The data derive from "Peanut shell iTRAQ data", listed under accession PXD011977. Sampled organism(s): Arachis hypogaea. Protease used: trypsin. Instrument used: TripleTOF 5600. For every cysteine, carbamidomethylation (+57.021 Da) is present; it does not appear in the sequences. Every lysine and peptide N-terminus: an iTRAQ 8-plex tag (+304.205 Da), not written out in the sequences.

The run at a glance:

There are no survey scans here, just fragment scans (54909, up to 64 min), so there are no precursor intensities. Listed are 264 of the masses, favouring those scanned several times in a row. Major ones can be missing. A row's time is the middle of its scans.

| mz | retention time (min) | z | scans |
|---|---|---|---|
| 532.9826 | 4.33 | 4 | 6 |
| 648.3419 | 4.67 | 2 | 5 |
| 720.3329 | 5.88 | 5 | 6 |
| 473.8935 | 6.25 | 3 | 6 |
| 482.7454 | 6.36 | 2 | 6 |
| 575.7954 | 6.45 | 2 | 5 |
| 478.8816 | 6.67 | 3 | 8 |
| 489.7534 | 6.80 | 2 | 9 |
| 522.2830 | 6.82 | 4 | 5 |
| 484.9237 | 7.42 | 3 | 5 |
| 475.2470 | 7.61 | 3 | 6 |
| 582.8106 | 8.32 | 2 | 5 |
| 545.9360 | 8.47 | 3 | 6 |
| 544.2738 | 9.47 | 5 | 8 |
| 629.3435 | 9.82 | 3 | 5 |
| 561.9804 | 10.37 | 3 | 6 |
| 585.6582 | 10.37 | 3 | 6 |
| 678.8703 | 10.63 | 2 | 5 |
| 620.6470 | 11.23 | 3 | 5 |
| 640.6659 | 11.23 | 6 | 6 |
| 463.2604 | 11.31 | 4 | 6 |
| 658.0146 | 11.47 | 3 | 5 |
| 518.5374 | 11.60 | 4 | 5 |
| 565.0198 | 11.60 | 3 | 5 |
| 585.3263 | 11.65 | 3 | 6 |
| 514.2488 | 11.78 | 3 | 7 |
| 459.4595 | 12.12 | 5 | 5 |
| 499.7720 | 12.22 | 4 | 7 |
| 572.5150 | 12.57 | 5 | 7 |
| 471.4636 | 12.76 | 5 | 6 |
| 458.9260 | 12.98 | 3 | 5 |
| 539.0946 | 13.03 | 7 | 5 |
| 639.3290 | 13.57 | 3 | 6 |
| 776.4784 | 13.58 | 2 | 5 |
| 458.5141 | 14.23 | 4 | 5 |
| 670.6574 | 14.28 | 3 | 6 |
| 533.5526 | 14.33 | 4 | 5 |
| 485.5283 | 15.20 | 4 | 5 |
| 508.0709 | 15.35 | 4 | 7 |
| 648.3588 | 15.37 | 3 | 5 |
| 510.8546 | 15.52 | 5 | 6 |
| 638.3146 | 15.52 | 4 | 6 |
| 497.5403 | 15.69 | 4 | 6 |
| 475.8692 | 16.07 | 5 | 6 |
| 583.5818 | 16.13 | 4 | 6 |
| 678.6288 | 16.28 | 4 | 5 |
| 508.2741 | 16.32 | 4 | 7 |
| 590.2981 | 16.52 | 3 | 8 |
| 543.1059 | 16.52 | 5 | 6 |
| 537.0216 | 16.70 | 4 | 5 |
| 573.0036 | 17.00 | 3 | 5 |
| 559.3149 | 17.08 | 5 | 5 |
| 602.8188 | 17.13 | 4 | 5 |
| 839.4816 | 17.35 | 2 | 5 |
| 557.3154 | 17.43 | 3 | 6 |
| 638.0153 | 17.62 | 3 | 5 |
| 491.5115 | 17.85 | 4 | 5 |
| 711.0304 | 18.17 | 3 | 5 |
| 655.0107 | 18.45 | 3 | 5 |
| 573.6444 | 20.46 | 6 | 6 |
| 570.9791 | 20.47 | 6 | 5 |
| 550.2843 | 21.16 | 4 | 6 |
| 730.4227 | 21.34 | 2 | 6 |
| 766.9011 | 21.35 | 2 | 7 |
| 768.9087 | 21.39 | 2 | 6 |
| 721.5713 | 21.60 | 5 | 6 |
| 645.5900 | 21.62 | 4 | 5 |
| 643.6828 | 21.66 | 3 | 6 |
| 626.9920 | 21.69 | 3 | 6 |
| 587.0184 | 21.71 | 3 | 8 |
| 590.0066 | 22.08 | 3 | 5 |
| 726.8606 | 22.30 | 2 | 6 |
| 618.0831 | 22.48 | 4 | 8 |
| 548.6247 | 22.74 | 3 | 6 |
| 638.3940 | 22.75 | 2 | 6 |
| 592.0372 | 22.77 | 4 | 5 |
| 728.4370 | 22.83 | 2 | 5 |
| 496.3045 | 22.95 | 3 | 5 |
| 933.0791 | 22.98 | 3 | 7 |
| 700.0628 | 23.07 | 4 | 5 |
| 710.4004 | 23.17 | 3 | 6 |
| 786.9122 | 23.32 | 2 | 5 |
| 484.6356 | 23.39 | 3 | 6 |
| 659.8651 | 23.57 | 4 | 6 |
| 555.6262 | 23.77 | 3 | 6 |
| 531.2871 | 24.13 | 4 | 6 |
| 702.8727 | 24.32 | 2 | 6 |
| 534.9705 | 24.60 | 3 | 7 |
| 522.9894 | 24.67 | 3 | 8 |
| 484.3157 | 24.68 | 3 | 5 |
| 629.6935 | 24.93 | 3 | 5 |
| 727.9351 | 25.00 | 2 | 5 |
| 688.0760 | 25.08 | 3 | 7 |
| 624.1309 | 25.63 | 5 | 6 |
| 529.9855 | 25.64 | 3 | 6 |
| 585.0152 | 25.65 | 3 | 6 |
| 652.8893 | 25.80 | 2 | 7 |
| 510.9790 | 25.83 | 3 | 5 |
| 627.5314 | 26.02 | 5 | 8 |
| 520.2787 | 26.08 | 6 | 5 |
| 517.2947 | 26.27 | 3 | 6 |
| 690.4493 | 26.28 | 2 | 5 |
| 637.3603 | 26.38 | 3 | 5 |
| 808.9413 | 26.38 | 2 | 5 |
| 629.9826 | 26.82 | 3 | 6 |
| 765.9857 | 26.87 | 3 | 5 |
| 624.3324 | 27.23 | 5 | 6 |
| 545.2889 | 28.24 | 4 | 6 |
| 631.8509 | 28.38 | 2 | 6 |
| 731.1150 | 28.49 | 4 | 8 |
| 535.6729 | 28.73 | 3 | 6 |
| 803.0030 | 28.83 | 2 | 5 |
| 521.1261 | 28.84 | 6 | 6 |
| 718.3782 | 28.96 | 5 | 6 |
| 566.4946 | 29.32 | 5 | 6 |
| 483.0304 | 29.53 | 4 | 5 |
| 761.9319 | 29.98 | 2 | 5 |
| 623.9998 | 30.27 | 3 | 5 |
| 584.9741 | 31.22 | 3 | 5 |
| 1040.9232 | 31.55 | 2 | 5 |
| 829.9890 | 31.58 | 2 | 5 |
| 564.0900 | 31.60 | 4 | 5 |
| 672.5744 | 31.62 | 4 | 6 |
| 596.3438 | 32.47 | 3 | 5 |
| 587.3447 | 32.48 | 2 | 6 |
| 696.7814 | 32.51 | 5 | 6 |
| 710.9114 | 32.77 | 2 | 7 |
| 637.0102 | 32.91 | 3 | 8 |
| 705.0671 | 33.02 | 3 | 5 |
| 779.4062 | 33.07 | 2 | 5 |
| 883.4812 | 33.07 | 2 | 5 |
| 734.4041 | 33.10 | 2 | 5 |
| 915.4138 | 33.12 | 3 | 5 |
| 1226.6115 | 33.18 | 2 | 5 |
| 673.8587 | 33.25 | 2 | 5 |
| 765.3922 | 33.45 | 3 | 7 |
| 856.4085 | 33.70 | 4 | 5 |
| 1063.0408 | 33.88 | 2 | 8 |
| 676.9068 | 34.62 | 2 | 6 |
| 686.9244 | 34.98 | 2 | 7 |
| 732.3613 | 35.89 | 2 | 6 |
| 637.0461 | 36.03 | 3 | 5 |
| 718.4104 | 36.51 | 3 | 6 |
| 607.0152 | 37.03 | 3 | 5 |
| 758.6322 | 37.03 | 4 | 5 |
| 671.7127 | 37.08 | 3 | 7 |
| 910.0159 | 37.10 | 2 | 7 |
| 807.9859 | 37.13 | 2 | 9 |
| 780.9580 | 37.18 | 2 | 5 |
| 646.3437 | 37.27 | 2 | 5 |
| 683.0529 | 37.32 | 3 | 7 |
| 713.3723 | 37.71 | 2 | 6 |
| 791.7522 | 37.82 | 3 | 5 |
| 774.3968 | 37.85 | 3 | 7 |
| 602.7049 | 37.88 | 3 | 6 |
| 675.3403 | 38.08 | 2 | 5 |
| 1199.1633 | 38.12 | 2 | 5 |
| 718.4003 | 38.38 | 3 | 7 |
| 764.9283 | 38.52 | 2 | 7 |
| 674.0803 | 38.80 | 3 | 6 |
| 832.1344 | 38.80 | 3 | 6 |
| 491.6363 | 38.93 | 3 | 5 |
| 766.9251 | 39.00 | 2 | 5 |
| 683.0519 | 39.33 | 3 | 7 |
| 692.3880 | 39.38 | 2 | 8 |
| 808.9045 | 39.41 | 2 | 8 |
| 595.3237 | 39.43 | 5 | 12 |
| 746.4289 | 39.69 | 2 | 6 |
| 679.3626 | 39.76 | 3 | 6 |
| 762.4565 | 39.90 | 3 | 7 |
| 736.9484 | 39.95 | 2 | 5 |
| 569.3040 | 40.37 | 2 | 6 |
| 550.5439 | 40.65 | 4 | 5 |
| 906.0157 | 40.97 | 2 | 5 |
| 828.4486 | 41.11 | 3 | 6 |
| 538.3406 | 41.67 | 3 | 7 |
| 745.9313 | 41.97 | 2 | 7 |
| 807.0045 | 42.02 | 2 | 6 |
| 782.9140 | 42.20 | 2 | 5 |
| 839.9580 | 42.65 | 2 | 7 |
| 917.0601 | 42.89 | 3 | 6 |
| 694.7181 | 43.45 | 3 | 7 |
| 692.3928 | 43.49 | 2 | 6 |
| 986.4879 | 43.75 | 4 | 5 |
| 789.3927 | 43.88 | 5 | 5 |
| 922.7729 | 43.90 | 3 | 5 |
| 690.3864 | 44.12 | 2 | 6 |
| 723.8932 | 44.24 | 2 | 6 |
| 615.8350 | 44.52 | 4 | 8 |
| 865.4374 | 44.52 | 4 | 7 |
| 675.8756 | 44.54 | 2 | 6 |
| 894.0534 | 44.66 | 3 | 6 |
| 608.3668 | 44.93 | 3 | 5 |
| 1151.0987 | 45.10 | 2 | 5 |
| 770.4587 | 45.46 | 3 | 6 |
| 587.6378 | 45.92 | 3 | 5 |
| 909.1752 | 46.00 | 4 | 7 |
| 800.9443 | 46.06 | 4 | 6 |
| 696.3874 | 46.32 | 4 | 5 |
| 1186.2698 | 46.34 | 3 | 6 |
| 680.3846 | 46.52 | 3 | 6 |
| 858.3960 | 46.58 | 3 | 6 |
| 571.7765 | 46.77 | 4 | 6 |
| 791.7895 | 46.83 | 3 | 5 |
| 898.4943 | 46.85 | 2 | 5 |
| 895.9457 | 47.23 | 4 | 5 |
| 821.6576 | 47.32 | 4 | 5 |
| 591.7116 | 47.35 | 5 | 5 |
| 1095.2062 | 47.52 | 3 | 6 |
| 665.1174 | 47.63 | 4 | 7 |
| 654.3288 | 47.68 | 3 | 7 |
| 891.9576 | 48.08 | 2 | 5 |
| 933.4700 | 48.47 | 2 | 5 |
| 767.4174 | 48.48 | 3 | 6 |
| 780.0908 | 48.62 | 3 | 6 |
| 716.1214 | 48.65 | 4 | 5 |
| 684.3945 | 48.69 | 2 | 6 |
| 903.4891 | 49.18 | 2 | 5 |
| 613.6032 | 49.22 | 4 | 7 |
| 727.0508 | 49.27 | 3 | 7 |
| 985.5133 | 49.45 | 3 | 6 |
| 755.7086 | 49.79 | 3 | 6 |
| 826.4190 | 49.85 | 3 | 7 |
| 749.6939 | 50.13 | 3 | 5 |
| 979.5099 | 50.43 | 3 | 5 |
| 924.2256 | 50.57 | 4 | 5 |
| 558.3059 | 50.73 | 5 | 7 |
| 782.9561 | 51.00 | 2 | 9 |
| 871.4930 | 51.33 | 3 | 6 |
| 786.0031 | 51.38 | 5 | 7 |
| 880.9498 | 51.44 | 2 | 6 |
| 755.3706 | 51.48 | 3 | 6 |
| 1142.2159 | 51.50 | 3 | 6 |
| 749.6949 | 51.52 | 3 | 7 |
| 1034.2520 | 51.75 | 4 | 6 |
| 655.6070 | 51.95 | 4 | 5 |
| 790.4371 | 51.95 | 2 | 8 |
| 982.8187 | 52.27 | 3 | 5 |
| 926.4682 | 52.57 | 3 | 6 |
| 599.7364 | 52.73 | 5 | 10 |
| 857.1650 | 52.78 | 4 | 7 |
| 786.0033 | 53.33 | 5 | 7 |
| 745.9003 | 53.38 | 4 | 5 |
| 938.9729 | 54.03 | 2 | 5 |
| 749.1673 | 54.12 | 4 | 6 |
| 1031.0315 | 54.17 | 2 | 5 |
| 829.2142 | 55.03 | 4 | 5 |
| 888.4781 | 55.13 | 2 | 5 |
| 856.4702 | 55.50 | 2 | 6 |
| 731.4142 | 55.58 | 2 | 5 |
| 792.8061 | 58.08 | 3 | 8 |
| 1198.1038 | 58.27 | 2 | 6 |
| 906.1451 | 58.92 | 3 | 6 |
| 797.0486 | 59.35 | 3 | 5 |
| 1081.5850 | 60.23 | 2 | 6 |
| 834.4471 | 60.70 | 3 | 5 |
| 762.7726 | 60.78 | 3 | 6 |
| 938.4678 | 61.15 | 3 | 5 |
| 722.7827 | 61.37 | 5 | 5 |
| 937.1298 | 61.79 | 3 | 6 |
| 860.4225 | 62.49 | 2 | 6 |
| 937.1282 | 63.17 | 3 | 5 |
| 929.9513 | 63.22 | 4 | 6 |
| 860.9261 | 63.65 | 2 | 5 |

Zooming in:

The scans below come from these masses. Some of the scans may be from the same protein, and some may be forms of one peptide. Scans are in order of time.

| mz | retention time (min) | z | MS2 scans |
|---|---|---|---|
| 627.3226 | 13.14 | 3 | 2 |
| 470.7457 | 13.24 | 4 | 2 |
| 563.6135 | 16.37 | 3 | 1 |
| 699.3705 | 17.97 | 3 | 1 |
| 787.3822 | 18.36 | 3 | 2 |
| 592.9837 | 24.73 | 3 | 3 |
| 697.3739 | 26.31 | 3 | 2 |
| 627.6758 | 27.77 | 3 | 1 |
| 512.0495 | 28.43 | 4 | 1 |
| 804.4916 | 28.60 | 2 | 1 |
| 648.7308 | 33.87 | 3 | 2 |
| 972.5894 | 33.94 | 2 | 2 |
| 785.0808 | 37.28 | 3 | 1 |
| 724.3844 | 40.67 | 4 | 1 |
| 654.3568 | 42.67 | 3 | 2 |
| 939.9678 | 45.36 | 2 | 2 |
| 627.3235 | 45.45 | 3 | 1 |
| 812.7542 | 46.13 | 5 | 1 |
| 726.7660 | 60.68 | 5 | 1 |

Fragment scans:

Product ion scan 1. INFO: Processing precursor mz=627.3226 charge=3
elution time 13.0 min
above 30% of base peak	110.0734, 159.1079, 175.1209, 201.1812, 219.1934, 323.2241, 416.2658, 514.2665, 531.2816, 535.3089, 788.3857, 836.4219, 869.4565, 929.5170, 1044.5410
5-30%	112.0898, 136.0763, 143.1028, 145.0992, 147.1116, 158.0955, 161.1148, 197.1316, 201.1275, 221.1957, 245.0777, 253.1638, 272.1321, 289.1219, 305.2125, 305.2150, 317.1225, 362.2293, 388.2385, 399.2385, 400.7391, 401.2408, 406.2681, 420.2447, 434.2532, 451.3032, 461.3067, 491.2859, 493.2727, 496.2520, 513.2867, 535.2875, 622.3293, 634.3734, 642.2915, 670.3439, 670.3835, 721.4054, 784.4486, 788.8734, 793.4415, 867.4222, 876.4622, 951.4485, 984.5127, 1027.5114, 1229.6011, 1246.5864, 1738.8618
Fragment matches: 175.1209 = y1 +R; 416.2658 = y3 +QL; 531.2816 = y4 +D; 400.7391 = y6^2 +LR; 929.5170 = y7 +E; 1044.5410 = y8 +D; 1246.5864 = y10 +SD; 406.2681 = b1 +T; 535.3089 = b2 +E; 634.3734 = b3 +V; 721.4054 = b4 +S; 836.4219 = b5 +D; 951.4485 = b6 +D; 158.0955 = y1-NH3; 399.2385 = y3-NH3; 513.2867 = y4-H2O; 514.2665 = y4-NH3; 1027.5114 = y8-NH3; 788.3857 = b11-NH3^2; 305.2125 = intact tag
Candidate: TEVSDDELRDQLR
Estimated probability: 99%
Protein: Glucose-6-phosphate 1-dehydrogenase (Ahy_B02g057888, A0A445AD74)

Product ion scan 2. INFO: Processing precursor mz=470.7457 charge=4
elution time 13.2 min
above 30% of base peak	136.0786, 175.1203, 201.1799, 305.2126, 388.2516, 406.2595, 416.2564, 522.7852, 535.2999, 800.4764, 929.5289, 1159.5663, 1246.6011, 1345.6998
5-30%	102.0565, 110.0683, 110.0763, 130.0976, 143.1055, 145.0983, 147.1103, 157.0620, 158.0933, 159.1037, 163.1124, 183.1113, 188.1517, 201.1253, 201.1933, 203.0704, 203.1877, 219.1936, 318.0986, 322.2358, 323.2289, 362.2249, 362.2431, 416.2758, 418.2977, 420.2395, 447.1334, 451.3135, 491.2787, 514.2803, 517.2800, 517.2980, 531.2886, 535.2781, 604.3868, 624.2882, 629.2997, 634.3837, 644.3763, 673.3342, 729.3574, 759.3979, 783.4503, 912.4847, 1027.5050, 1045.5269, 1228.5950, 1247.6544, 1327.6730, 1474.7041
Same neutral mass as scan 1, at another charge and at about the same time. Recurring here: scan 1's b1, b2, b3, y1, y3, y4, y7 and y10.
Fragment matches: 175.1203 = y1 +R; 416.2564 = y3 +QL; 531.2886 = y4 +D; 800.4764 = y6 +LR; 929.5289 = y7 +E; 522.7852 = y8^2 +D; 1159.5663 = y9 +D; 1246.6011 = y10 +S; 673.3342 = y11^2 +V; 1474.7041 = y12 +E; 406.2595 = b1 +T; 535.2999 = b2 +E; 634.3837 = b3 +V; 158.0933 = y1-NH3; 783.4503 = y6-NH3; 912.4847 = y7-NH3; 1027.5050 = y8-NH3; 1228.5950 = y10-H2O; 1327.6730 = y11-H2O; 729.3574 = y12-NH3^2; 517.2980 = b2-H2O; 447.1334 = internal SDDE; 102.0565 = imm(E); 305.2126 = intact tag
Candidate: TEVSDDELRDQLR
Estimated probability: 99%
Protein: Glucose-6-phosphate 1-dehydrogenase (Ahy_B02g057888, A0A445AD74)

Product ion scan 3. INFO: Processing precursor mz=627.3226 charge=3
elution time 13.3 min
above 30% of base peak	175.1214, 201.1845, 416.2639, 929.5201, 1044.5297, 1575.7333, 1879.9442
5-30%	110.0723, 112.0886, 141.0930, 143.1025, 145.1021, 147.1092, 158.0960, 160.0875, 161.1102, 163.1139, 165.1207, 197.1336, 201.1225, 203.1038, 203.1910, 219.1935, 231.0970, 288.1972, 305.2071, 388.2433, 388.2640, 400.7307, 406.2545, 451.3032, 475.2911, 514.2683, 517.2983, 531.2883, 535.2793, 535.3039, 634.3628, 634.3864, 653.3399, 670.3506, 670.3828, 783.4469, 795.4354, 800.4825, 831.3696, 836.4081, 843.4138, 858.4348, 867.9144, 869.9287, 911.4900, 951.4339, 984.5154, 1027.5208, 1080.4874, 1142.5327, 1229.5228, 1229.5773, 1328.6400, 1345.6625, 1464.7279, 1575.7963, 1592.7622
The same precursor as scan 1 and at about the same time. The peaks in common include scan 1's b2, b3, y1, y3, y4, y7 and y8.
Fragment matches: 175.1214 = y1 +R; 416.2639 = y3 +QL; 531.2883 = y4 +D; 800.4825 = y6 +LR; 929.5201 = y7 +E; 1044.5297 = y8 +D; 1345.6625 = y11 +VSD; 406.2545 = b1 +T; 535.3039 = b2 +E; 634.3628 = b3 +V; 1080.4874 = b7; 1464.7279 = b10 +LRD; 1592.7622 = b11 +Q; 514.2683 = y4-NH3; 670.3506 = y5-NH3; 783.4469 = y6-NH3; 911.4900 = y7-H2O; 1027.5208 = y8-NH3; 1142.5327 = y9-NH3; 1229.5773 = y10-NH3; 1328.6400 = y11-NH3; 517.2983 = b2-H2O; 1575.7333 = b11-NH3
Candidate: TEVSDDELRDQLR
Estimated probability: 99%
Protein: Glucose-6-phosphate 1-dehydrogenase (Ahy_B02g057888, A0A445AD74)

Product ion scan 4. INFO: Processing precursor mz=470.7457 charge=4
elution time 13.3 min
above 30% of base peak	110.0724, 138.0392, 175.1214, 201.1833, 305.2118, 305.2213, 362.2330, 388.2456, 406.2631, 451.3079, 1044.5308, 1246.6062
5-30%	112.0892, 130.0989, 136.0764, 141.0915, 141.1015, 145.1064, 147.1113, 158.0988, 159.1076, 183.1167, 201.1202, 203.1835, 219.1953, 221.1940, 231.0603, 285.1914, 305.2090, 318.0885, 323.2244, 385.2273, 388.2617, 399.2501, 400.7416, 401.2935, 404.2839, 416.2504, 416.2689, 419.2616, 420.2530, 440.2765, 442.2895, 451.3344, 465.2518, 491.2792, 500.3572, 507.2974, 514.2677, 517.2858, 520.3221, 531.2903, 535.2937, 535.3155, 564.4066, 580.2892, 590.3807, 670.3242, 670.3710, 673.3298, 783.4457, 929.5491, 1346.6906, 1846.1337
The same precursor as scan 2 and at about the same time. Shared peaks include that scan's b1, b2, y1, y4, y10 and y11^2.
Fragment matches: 175.1214 = y1 +R; 416.2689 = y3 +QL; 531.2903 = y4 +D; 400.7416 = y6^2 +LR; 1044.5308 = y8 +DE; 580.2892 = y9^2 +D; 1246.6062 = y10 +S; 673.3298 = y11^2 +V; 406.2631 = b1 +T; 535.2937 = b2 +E; 514.2677 = y4-NH3; 670.3710 = y5-NH3; 783.4457 = y6-NH3; 517.2858 = b2-H2O; 305.2118 = intact tag
Candidate: TEVSDDELRDQLR
Estimated probability: 99%
Protein: Glucose-6-phosphate 1-dehydrogenase (Ahy_B02g057888, A0A445AD74)

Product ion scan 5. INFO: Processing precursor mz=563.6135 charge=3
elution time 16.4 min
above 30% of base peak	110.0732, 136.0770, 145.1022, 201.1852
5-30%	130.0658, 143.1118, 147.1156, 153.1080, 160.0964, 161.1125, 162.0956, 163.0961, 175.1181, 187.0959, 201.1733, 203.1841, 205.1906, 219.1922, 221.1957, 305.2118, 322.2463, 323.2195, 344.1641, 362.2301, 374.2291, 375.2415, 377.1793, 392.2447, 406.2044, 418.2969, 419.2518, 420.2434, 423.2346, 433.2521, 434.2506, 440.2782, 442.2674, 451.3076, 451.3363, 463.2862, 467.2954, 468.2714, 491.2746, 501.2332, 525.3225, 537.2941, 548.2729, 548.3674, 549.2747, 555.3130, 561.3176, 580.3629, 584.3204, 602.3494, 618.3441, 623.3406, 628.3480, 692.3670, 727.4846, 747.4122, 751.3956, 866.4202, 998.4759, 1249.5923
Fragment matches: 175.1181 = y1 +R; 423.2346 = y3 +FT; 623.3406 = y5 +SL; 751.3956 = y6 +Q; 866.4202 = y7 +D; 468.2714 = b1 +Y; 555.3130 = b2 +S; 692.3670 = b3 +H; 406.2044 = y3-NH3; 537.2941 = b2-H2O; 1249.5923 = b8-NH3; 440.2782 = a1; 110.0732 = imm(H); 136.0770 = imm(Y); 305.2118 = intact tag
Candidate: YSHMDQSLFTR
Estimated probability: 99%
Protein: Intron-binding protein aquarius (Ahy_B02g059565, A0A445AGU3)

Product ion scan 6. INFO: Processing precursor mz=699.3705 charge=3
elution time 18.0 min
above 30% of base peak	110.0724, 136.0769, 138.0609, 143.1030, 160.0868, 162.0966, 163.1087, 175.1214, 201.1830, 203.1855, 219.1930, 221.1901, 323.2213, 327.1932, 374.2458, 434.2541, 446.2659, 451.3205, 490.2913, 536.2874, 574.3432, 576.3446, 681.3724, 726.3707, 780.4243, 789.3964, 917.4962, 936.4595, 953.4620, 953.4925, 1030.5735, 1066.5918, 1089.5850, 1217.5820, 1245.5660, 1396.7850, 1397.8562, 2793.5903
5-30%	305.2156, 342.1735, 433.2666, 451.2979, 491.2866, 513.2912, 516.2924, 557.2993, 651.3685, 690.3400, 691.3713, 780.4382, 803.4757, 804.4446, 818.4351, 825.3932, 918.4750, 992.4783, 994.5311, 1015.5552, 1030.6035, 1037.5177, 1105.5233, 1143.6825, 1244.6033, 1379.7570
Fragment matches: 175.1214 = y1 +R; 726.3707 = y8; 953.4925 = y10 +QV; 1066.5918 = y11 +I; 434.2541 = b1 +E; 803.4757 = b4 +QQI; 917.4962 = b6 +GG; 1030.5735 = b7 +I; 1143.6825 = b8 +I; 936.4595 = y10-NH3; 110.0724 = imm(H); 305.2156 = intact tag
Candidate: EQQIGGIIQVGAHGTGAR
Estimated probability: 40%
Also possible: something unlisted (60%)
Protein: FAD-binding PCMH-type domain-containing protein (Ahy_A02g007784, A0A445EDF0), if the peptide is right

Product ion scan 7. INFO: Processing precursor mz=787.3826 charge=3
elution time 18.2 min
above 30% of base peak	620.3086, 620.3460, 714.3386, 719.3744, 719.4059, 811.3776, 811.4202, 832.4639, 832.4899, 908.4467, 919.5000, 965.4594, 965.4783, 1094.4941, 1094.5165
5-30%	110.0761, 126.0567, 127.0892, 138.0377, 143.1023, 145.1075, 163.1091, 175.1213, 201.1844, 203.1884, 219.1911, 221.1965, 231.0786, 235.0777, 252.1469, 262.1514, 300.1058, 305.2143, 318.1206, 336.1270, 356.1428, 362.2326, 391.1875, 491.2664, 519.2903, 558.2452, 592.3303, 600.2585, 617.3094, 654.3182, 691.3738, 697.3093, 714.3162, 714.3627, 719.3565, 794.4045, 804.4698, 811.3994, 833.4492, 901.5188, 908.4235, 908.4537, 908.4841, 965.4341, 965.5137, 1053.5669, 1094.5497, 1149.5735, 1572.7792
Fragment matches: 175.1213 = y1 +R; 262.1514 = y2 +S; 391.1875 = y3 +E; 714.3386 = y6 +PPE; 811.3994 = y7 +P; 908.4467 = y8 +P; 965.4594 = y9 +G; 1094.5165 = y10 +E; 362.2326 = b1 +G; 620.3086 = b3 +EE; 719.3744 = b4 +V; 832.4639 = b5 +I; 919.5000 = b6 +S; 600.2585 = y5-NH3; 697.3093 = y6-NH3; 1149.5735 = b8-H2O; 592.3303 = a3; 804.4698 = a5; 356.1428 = internal PEE
Candidate: GEEVISM[Oxidation]TVEGPPPPEESR
Estimated probability: 99%
Protein: Small nuclear ribonucleoprotein-associated protein (Ahy_A07g031363, A0A445C3L8)

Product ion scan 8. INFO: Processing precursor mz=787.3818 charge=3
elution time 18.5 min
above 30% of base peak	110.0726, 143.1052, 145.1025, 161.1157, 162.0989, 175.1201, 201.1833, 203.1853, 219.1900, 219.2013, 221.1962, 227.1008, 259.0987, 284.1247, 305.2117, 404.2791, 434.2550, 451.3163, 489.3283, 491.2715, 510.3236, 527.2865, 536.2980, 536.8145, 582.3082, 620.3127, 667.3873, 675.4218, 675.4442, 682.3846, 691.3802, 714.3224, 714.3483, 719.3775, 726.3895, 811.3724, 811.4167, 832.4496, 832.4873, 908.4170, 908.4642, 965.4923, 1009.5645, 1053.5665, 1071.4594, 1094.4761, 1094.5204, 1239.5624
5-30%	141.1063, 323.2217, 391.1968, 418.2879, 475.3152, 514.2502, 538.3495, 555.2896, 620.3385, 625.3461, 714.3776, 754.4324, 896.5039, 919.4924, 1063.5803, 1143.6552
The same precursor as scan 7 and at about the same time. The peaks in common include scan 7's b4, b6, y1, y3, y6, y7, y8 and y10.
Fragment matches: 175.1201 = y1 +R; 391.1968 = y3 +ES; 714.3483 = y6 +PPE; 811.4167 = y7 +P; 908.4642 = y8 +P; 965.4923 = y9 +G; 1094.5204 = y10 +E; 491.2715 = b2 +GE; 620.3127 = b3 +E; 719.3775 = b4 +V; 832.4873 = b5 +I; 919.4924 = b6 +S
Candidate: GEEVISM[Oxidation]TVEGPPPPEESR
Estimated probability: 98%
Protein: Small nuclear ribonucleoprotein-associated protein (Ahy_A07g031363, A0A445C3L8)

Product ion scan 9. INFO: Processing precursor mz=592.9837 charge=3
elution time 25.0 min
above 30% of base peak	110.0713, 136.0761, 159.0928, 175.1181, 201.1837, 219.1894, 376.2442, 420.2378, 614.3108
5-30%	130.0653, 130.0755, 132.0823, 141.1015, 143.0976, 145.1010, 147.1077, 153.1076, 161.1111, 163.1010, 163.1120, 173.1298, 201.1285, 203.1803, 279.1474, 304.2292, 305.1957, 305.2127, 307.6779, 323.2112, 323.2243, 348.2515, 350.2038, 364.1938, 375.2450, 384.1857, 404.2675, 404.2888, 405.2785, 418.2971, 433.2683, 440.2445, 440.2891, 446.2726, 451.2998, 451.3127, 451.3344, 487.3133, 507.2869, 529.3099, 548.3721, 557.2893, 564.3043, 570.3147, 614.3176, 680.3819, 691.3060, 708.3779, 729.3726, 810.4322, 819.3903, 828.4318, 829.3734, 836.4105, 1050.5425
Fragment matches: 175.1181 = y1 +R; 446.2726 = y4 +ASI; 708.3779 = y6 +N[Deamidated]F; 836.4105 = y7 +Q; 1050.5425 = y9 +TL; 420.2378 = b1 +D; 557.2893 = b2 +H; 279.1474 = b2^2; 614.3176 = b3 +G; 819.3903 = y7-NH3; 810.4322 = b5-H2O; 529.3099 = a2; 110.0713 = imm(H); 305.2127 = intact tag
Candidate: DHGLTLQN[Deamidated]FASIR
Estimated probability: 80%
Also possible: DHGLTLQ[Deamidated]NFASIR (15%)
The fragments leave the site open.
Protein: FAD-binding PCMH-type domain-containing protein (Ahy_A02g007784, A0A445EDF0)

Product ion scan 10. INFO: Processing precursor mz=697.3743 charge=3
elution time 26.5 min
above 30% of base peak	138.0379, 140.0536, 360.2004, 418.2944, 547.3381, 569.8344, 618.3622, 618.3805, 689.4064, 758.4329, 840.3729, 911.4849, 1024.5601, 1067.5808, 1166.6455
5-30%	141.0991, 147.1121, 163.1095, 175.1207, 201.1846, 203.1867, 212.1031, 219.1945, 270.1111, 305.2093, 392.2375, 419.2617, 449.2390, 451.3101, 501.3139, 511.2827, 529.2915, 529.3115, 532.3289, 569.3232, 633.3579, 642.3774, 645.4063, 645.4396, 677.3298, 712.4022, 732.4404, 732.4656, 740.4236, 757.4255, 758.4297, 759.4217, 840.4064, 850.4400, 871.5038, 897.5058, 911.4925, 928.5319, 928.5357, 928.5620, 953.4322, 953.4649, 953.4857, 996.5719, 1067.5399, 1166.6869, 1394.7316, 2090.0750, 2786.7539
Fragment matches: 175.1207 = y1 +R; 360.2004 = y4 +GGA; 677.3298 = y7 +TTD; 840.3729 = y8 +Y; 953.4649 = y9 +L; 392.2375 = b1 +S; 529.3115 = b2 +H; 642.3774 = b3 +L; 911.4925 = b6 +GPD; 1024.5601 = b7 +I; 569.3232 = b8^2 +I; 501.3139 = a2; 996.5719 = a7; 305.2093 = intact tag
Candidate: SHLGPDIILYTTDGGAR
Estimated probability: 99%
Protein: Beta-galactosidase (Ahy_B08g094380, A0A444Y8S4)

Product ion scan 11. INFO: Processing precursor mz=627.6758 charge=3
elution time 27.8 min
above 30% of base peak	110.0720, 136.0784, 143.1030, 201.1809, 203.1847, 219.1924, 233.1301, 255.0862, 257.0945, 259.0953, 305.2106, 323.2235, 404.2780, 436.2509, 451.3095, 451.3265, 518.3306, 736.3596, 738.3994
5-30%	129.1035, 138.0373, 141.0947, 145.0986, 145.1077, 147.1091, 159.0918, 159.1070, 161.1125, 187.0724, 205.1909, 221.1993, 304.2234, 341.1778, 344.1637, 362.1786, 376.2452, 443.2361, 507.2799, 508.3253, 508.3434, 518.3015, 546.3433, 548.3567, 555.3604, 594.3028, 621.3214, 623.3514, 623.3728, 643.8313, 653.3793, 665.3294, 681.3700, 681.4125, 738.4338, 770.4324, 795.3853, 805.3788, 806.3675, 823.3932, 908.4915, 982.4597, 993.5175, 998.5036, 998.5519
Fragment matches: 451.3265 = y1 +K; 508.3434 = y2 +G; 623.3728 = y3 +D; 770.4324 = y4 +F; 404.2780 = b1 +V; 518.3306 = b2 +N; 738.3994 = b4 +YG; 998.5519 = b6 +PY; 136.0784 = imm(Y)
Candidate: VNYGPYIFDGK
Estimated probability: 99%
Protein: Beta-galactosidase (Ahy_B08g094380, A0A444Y8S4)

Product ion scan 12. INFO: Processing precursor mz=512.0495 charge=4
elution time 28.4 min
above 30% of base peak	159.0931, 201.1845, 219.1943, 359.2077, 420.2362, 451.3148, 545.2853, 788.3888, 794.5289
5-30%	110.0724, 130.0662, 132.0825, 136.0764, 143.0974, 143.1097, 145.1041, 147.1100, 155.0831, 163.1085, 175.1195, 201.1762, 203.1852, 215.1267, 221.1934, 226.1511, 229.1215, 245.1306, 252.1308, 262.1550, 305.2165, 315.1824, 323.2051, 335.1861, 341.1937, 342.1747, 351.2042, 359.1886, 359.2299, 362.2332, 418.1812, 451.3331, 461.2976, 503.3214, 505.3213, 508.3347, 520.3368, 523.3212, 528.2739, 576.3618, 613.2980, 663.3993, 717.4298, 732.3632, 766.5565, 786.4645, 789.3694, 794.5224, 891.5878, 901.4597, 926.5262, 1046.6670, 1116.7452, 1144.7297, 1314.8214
Fragment matches: 175.1195 = y1 +R; 262.1550 = y2 +S; 359.2077 = y3 +P; 545.2853 = y4 +W; 788.3888 = y6 +GW; 901.4597 = y7 +L; 362.2332 = b1 +G; 794.5289 = b2 +K; 891.5878 = b3 +P; 1144.7297 = b6 +PGV; 1314.8214 = b8 +LG; 341.1937 = y3-H2O; 342.1747 = y3-NH3; 351.2042 = internal PPGV; 159.0931 = imm(W)
Candidate: GKPPGVLGWWPSR
Estimated probability: 99%
Protein: alpha-amylase (Ahy_B03g062616, A0A444ZUQ8)

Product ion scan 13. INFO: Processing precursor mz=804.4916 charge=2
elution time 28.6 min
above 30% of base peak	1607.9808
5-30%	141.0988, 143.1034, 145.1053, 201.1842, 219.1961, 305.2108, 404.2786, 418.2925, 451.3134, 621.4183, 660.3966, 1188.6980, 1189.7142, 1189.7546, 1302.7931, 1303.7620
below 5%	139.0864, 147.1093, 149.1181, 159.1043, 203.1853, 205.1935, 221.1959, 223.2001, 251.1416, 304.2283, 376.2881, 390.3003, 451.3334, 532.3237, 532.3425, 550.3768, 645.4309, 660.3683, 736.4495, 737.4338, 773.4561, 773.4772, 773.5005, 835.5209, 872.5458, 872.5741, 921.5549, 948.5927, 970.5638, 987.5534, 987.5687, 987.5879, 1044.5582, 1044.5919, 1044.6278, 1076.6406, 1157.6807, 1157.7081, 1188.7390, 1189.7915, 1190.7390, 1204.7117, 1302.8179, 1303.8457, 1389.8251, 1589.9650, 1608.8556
Fragment matches: 451.3134 = y1 +K; 621.4183 = y3 +GI; 736.4495 = y4 +D; 835.5209 = y5 +V; 948.5927 = y6 +L; 1076.6406 = y7 +Q; 1204.7117 = y8 +Q; 404.2786 = b1 +V; 532.3425 = b2 +Q; 660.3966 = b3 +Q; 773.4772 = b4 +L; 872.5458 = b5 +V; 987.5687 = b6 +D; 1044.5919 = b7 +G; 1157.6807 = b8 +I; 970.5638 = b6-NH3; 376.2881 = a1; 1607.9808 = p; 305.2108 = intact tag
Candidate: VQQLVDGIK
Estimated probability: 99%
Protein: FAD-binding PCMH-type domain-containing protein (Ahy_A02g007784, A0A445EDF0)

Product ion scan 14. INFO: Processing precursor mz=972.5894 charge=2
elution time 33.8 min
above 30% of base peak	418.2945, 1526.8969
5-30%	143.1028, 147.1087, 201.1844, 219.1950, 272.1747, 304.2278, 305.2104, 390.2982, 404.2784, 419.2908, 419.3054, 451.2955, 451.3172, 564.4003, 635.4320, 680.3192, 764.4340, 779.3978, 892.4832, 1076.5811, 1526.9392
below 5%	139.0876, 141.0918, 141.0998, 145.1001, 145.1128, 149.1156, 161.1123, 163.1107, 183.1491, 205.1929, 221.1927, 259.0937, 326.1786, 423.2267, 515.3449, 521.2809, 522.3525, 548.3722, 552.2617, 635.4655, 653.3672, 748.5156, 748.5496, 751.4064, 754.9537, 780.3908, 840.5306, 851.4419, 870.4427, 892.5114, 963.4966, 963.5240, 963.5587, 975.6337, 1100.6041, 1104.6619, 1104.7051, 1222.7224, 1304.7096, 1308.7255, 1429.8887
Fragment matches: 451.3172 = y1 +K; 564.4003 = y2 +L; 635.4320 = y3 +A; 748.5156 = y4 +I; 975.6337 = y6 +QV; 1104.7051 = y7 +E; 1526.8969 = y11; 418.2945 = b1 +L; 515.3449 = b2 +P; 754.9537 = y11-H2O^2; 390.2982 = a1; 552.2617 = internal PPIDE; 680.3192 = internal PPIDEQ; 305.2104 = intact tag
Candidate: LPPIDEQVIALK
Estimated probability: 99%
Protein: FAD-binding PCMH-type domain-containing protein (Ahy_A02g007784, A0A445EDF0)

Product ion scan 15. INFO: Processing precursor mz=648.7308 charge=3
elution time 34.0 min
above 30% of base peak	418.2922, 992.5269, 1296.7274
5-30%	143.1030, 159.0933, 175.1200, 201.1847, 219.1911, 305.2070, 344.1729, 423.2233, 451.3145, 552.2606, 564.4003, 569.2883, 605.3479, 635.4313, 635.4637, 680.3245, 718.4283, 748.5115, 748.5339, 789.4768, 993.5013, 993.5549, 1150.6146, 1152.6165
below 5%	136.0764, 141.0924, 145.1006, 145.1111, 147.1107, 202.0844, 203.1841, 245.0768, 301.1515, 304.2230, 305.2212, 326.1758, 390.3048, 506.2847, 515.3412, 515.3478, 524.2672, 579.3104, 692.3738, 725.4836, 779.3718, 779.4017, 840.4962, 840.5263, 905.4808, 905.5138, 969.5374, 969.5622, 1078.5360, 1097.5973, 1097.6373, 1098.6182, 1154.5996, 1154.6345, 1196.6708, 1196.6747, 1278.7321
Same neutral mass as scan 14, at another charge and at about the same time. Recurring here: scan 14's b1, b2, y1, y2 and y3.
Fragment matches: 451.3145 = y1 +K; 564.4003 = y2 +L; 635.4313 = y3 +A; 748.5339 = y4 +I; 418.2922 = b1 +L; 515.3478 = b2 +P; 725.4836 = b4 +PI; 840.5263 = b5 +D; 969.5622 = b6 +E; 1097.5973 = b7 +Q; 1196.6747 = b8 +V; 390.3048 = a1; 423.2233 = internal PPID; 552.2606 = internal PPIDE; 680.3245 = internal PPIDEQ
Candidate: LPPIDEQVIALK
Estimated probability: 99%
Protein: FAD-binding PCMH-type domain-containing protein (Ahy_A02g007784, A0A445EDF0)

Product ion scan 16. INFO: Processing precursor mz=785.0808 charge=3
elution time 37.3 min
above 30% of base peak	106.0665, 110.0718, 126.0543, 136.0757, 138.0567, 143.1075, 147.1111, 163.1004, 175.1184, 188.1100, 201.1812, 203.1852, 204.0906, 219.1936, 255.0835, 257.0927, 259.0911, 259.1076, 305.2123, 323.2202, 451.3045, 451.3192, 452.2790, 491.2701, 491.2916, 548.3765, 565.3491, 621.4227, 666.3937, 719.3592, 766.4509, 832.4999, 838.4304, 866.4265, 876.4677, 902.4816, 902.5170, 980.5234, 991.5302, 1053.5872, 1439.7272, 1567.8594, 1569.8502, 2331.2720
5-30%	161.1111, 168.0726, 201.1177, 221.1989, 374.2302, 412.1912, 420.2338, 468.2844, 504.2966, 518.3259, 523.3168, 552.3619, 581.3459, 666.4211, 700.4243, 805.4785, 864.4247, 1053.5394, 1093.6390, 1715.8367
Fragment matches: 175.1184 = y1 +R; 420.2338 = b1 +D; 491.2701 = b2 +A; 838.4304 = b11^2; 110.0718 = imm(H); 136.0757 = imm(Y); 305.2123 = intact tag
Candidate: DACRHWYLAVVAFRER
Estimated probability: 40%
Also possible: something unlisted (60%)
Protein: Ubiquitin-like protease family profile domain-containing protein (Ahy_B05g076117, A0A444Z2L5), if the peptide is right

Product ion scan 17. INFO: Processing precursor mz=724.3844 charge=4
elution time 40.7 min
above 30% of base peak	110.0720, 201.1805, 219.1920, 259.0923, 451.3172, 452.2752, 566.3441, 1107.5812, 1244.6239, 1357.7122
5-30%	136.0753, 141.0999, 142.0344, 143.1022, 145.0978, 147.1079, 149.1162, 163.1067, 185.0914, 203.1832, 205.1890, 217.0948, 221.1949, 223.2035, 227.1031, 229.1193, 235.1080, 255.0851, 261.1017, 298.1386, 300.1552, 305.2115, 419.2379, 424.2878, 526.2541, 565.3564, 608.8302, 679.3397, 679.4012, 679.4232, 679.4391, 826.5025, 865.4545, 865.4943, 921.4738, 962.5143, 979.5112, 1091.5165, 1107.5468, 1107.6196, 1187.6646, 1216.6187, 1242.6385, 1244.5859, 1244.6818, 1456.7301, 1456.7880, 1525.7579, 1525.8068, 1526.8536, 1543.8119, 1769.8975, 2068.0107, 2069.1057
Fragment matches: 451.3172 = y1 +K; 566.3441 = y2 +D; 679.4232 = y3 +L; 826.5025 = y4 +F; 452.2752 = b1 +F; 565.3564 = b2 +I; 679.4012 = b3 +N; 979.5112 = b6 +ADN; 1107.5812 = b7 +Q; 1244.6239 = b8 +H; 1357.7122 = b9 +L; 1456.7880 = b10 +V; 1543.8119 = b11 +S; 1769.8975 = b13 +PE; 1107.6196 = y7-H2O; 1525.8068 = b11-H2O; 424.2878 = a1; 185.0914 = internal SP; 227.1031 = internal PE; 229.1193 = internal ID; 298.1386 = internal PEA; 300.1552 = internal AID; 110.0720 = imm(H); 305.2115 = intact tag
Candidate: FINADNQHLVSPEAIDFLDK
Estimated probability: 99%
Protein: Casein kinase II subunit alpha (Ahy_A01g003465, A0A445ETE7)

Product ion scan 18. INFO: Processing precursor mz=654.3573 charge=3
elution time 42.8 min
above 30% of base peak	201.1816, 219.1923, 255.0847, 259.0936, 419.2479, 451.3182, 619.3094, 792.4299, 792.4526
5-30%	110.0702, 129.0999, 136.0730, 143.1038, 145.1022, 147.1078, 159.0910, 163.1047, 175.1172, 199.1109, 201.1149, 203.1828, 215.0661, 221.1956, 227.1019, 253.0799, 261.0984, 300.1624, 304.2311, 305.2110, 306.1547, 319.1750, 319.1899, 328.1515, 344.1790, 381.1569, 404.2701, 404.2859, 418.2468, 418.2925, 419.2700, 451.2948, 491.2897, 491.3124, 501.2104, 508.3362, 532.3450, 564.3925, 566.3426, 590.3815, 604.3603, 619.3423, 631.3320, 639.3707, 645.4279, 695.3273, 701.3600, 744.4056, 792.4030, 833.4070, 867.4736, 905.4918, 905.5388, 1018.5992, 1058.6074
Fragment matches: 451.3182 = y1 +K; 566.3426 = y2 +D; 404.2859 = b1 +V; 491.3124 = b2 +S; 590.3815 = b3 +V; 792.4299 = b5 +SD; 905.5388 = b6 +L; 1018.5992 = b7 +L; 305.2110 = intact tag
Candidate: VSVSDLLEFTDK
Estimated probability: 90%
Protein: SEC7 domain-containing protein (Ahy_B07g088973, A0A444YG56)

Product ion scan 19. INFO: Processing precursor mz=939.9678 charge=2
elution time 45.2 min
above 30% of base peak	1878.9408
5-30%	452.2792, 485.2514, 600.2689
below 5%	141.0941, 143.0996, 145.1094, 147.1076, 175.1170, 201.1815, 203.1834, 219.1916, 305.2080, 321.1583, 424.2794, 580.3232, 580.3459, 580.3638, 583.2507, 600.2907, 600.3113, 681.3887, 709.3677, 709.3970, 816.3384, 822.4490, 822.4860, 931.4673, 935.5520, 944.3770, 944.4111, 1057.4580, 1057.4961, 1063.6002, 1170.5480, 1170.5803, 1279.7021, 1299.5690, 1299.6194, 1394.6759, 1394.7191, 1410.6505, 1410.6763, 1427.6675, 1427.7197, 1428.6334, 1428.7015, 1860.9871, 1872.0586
Fragment matches: 175.1170 = y1 +R; 485.2514 = y3 +FY; 600.2689 = y4 +D; 816.3384 = y6 +TD; 944.4111 = y7 +Q; 1057.4961 = y8 +L; 1170.5803 = y9 +L; 1299.6194 = y10 +E; 1427.6675 = y11 +Q; 452.2792 = b1 +F; 580.3459 = b2 +Q; 935.5520 = b5 +ELL; 1063.6002 = b6 +Q; 1279.7021 = b8 +TD; 1394.7191 = b9 +D; 321.1583 = y2-NH3; 583.2507 = y4-NH3; 1410.6505 = y11-NH3; 424.2794 = a1; 681.3887 = a3; 931.4673 = p-NH3^2
Candidate: FQELLQTDDFYR
Estimated probability: 99%
Protein: ER membrane protein complex subunit 10 (Ahy_B04g073637, A0A444ZQW5)

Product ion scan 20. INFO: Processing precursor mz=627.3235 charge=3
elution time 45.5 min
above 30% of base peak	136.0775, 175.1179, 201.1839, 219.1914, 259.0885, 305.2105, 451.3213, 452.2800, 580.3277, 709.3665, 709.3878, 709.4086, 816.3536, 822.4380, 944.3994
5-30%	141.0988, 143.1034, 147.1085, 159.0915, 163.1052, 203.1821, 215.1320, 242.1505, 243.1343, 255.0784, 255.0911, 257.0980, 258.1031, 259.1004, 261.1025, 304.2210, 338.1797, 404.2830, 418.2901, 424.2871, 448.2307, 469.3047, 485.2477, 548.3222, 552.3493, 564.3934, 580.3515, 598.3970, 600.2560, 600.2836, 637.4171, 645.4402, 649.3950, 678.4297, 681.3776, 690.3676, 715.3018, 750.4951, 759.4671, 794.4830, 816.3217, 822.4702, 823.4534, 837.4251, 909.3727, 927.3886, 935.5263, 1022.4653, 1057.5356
Fragment matches: 175.1179 = y1 +R; 338.1797 = y2 +Y; 485.2477 = y3 +F; 600.2836 = y4 +D; 715.3018 = y5 +D; 816.3536 = y6 +T; 944.3994 = y7 +Q; 452.2800 = b1 +F; 709.3878 = b3 +QE; 822.4702 = b4 +L; 927.3886 = y7-NH3; 424.2871 = a1; 552.3493 = a2; 681.3776 = a3; 136.0775 = imm(Y); 305.2105 = intact tag
Candidate: FQELLQTDDFYR with an M+1 precursor
Estimated probability: 90%
Protein: ER membrane protein complex subunit 10 (Ahy_B04g073637, A0A444ZQW5)

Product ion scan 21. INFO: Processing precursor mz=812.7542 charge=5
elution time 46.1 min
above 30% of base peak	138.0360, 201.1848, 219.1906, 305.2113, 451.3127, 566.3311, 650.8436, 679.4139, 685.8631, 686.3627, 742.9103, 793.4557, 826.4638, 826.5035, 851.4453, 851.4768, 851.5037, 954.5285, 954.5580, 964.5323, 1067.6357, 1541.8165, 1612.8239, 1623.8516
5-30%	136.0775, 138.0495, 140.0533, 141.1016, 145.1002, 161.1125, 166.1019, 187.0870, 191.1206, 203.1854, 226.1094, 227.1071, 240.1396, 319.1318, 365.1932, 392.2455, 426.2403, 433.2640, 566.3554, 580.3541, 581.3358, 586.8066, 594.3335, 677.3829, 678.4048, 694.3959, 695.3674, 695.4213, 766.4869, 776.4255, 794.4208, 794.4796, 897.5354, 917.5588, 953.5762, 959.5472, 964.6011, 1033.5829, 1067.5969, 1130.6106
Fragment matches: none
Candidate: no reliable match

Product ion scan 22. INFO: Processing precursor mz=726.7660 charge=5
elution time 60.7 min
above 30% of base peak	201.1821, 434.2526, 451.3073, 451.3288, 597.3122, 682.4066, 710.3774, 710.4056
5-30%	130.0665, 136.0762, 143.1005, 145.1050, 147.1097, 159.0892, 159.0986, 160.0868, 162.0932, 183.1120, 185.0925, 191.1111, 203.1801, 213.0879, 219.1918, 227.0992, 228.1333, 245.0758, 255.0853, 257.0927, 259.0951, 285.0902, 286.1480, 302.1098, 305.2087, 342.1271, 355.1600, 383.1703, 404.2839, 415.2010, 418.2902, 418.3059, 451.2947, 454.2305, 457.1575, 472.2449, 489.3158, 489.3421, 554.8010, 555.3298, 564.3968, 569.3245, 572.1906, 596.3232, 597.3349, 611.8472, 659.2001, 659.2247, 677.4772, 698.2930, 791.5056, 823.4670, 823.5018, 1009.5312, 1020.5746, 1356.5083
Fragment matches: 451.3073 = y1 +K; 564.3968 = y2 +I; 677.4772 = y3 +L; 434.2526 = b1 +E; 597.3122 = b2 +Y; 710.4056 = b3 +L; 823.5018 = b4 +I; 569.3245 = a2; 682.4066 = a3; 342.1271 = internal PDE; 355.1600 = internal PEQ; 698.2930 = internal PEQVED; 136.0762 = imm(Y); 159.0892 = imm(W); 305.2087 = intact tag
Candidate: EYLIPDEDDSPEQVEDVWDFLNLIK
Estimated probability: 90%
Protein: Glucose-6-phosphate 1-dehydrogenase (Ahy_B02g057888, A0A445AD74)

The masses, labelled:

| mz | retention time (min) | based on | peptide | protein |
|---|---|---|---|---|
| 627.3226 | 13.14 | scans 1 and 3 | TEVSDDELRDQLR | Glucose-6-phosphate 1-dehydrogenase (A0A445AD74) |
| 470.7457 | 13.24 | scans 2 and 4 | TEVSDDELRDQLR | Glucose-6-phosphate 1-dehydrogenase (A0A445AD74) |
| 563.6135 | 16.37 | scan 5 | YSHMDQSLFTR | Intron-binding protein aquarius (A0A445AGU3) |
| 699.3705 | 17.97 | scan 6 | EQQIGGIIQVGAHGTGAR (only a guess) | FAD-binding PCMH-type domain-containing protein (A0A445EDF0), if the peptide is right |
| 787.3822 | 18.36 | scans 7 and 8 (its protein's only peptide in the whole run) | GEEVISM[Oxidation]TVEGPPPPEESR | Small nuclear ribonucleoprotein-associated protein (A0A445C3L8) (rests on one peptide) |
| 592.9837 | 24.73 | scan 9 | DHGLTLQN[Deamidated]FASIR (site uncertain) | FAD-binding PCMH-type domain-containing protein (A0A445EDF0) |
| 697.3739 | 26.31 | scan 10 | SHLGPDIILYTTDGGAR | Beta-galactosidase (A0A444Y8S4) |
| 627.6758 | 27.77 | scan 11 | VNYGPYIFDGK | Beta-galactosidase (A0A444Y8S4) |
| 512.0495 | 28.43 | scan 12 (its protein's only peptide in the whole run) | GKPPGVLGWWPSR | alpha-amylase (A0A444ZUQ8) (rests on one peptide) |
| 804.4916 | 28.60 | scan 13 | VQQLVDGIK | FAD-binding PCMH-type domain-containing protein (A0A445EDF0) |
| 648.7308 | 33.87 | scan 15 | LPPIDEQVIALK | FAD-binding PCMH-type domain-containing protein (A0A445EDF0) |
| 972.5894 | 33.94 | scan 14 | LPPIDEQVIALK | FAD-binding PCMH-type domain-containing protein (A0A445EDF0) |
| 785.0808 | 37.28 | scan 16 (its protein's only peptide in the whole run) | DACRHWYLAVVAFRER (only a guess) | Ubiquitin-like protease family profile domain-containing protein (A0A444Z2L5), if the peptide is right (rests on one peptide) |
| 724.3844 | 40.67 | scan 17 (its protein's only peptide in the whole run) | FINADNQHLVSPEAIDFLDK | Casein kinase II subunit alpha (A0A445ETE7) (rests on one peptide) |
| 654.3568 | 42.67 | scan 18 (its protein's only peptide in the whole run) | VSVSDLLEFTDK | SEC7 domain-containing protein (A0A444YG56) (rests on one peptide) |
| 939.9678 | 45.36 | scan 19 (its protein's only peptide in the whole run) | FQELLQTDDFYR | ER membrane protein complex subunit 10 (A0A444ZQW5) (rests on one peptide) |
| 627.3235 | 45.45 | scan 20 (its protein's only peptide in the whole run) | FQELLQTDDFYR with an M+1 precursor | ER membrane protein complex subunit 10 (A0A444ZQW5) (rests on one peptide) |
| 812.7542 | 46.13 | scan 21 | unlabelled | - |
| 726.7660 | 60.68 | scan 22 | EYLIPDEDDSPEQVEDVWDFLNLIK | Glucose-6-phosphate 1-dehydrogenase (A0A445AD74) |

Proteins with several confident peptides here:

- Scans 1, 2, 3, 4 and 22: 2 peptides of Glucose-6-phosphate 1-dehydrogenase (Ahy_B02g057888, A0A445AD74). These scans cover residues 58-95 of its 509 residues.
- Scans 9, 13, 14 and 15: 3 peptides of FAD-binding PCMH-type domain-containing protein (Ahy_A02g007784, A0A445EDF0). These scans cover residues 187-208 and 227-238 of its 862 residues. Scan 6 may belong here too.
- Scans 10 and 11: 2 peptides of Beta-galactosidase (Ahy_B08g094380, A0A444Y8S4). These scans cover residues 246-262 and 539-549 of its 705 residues.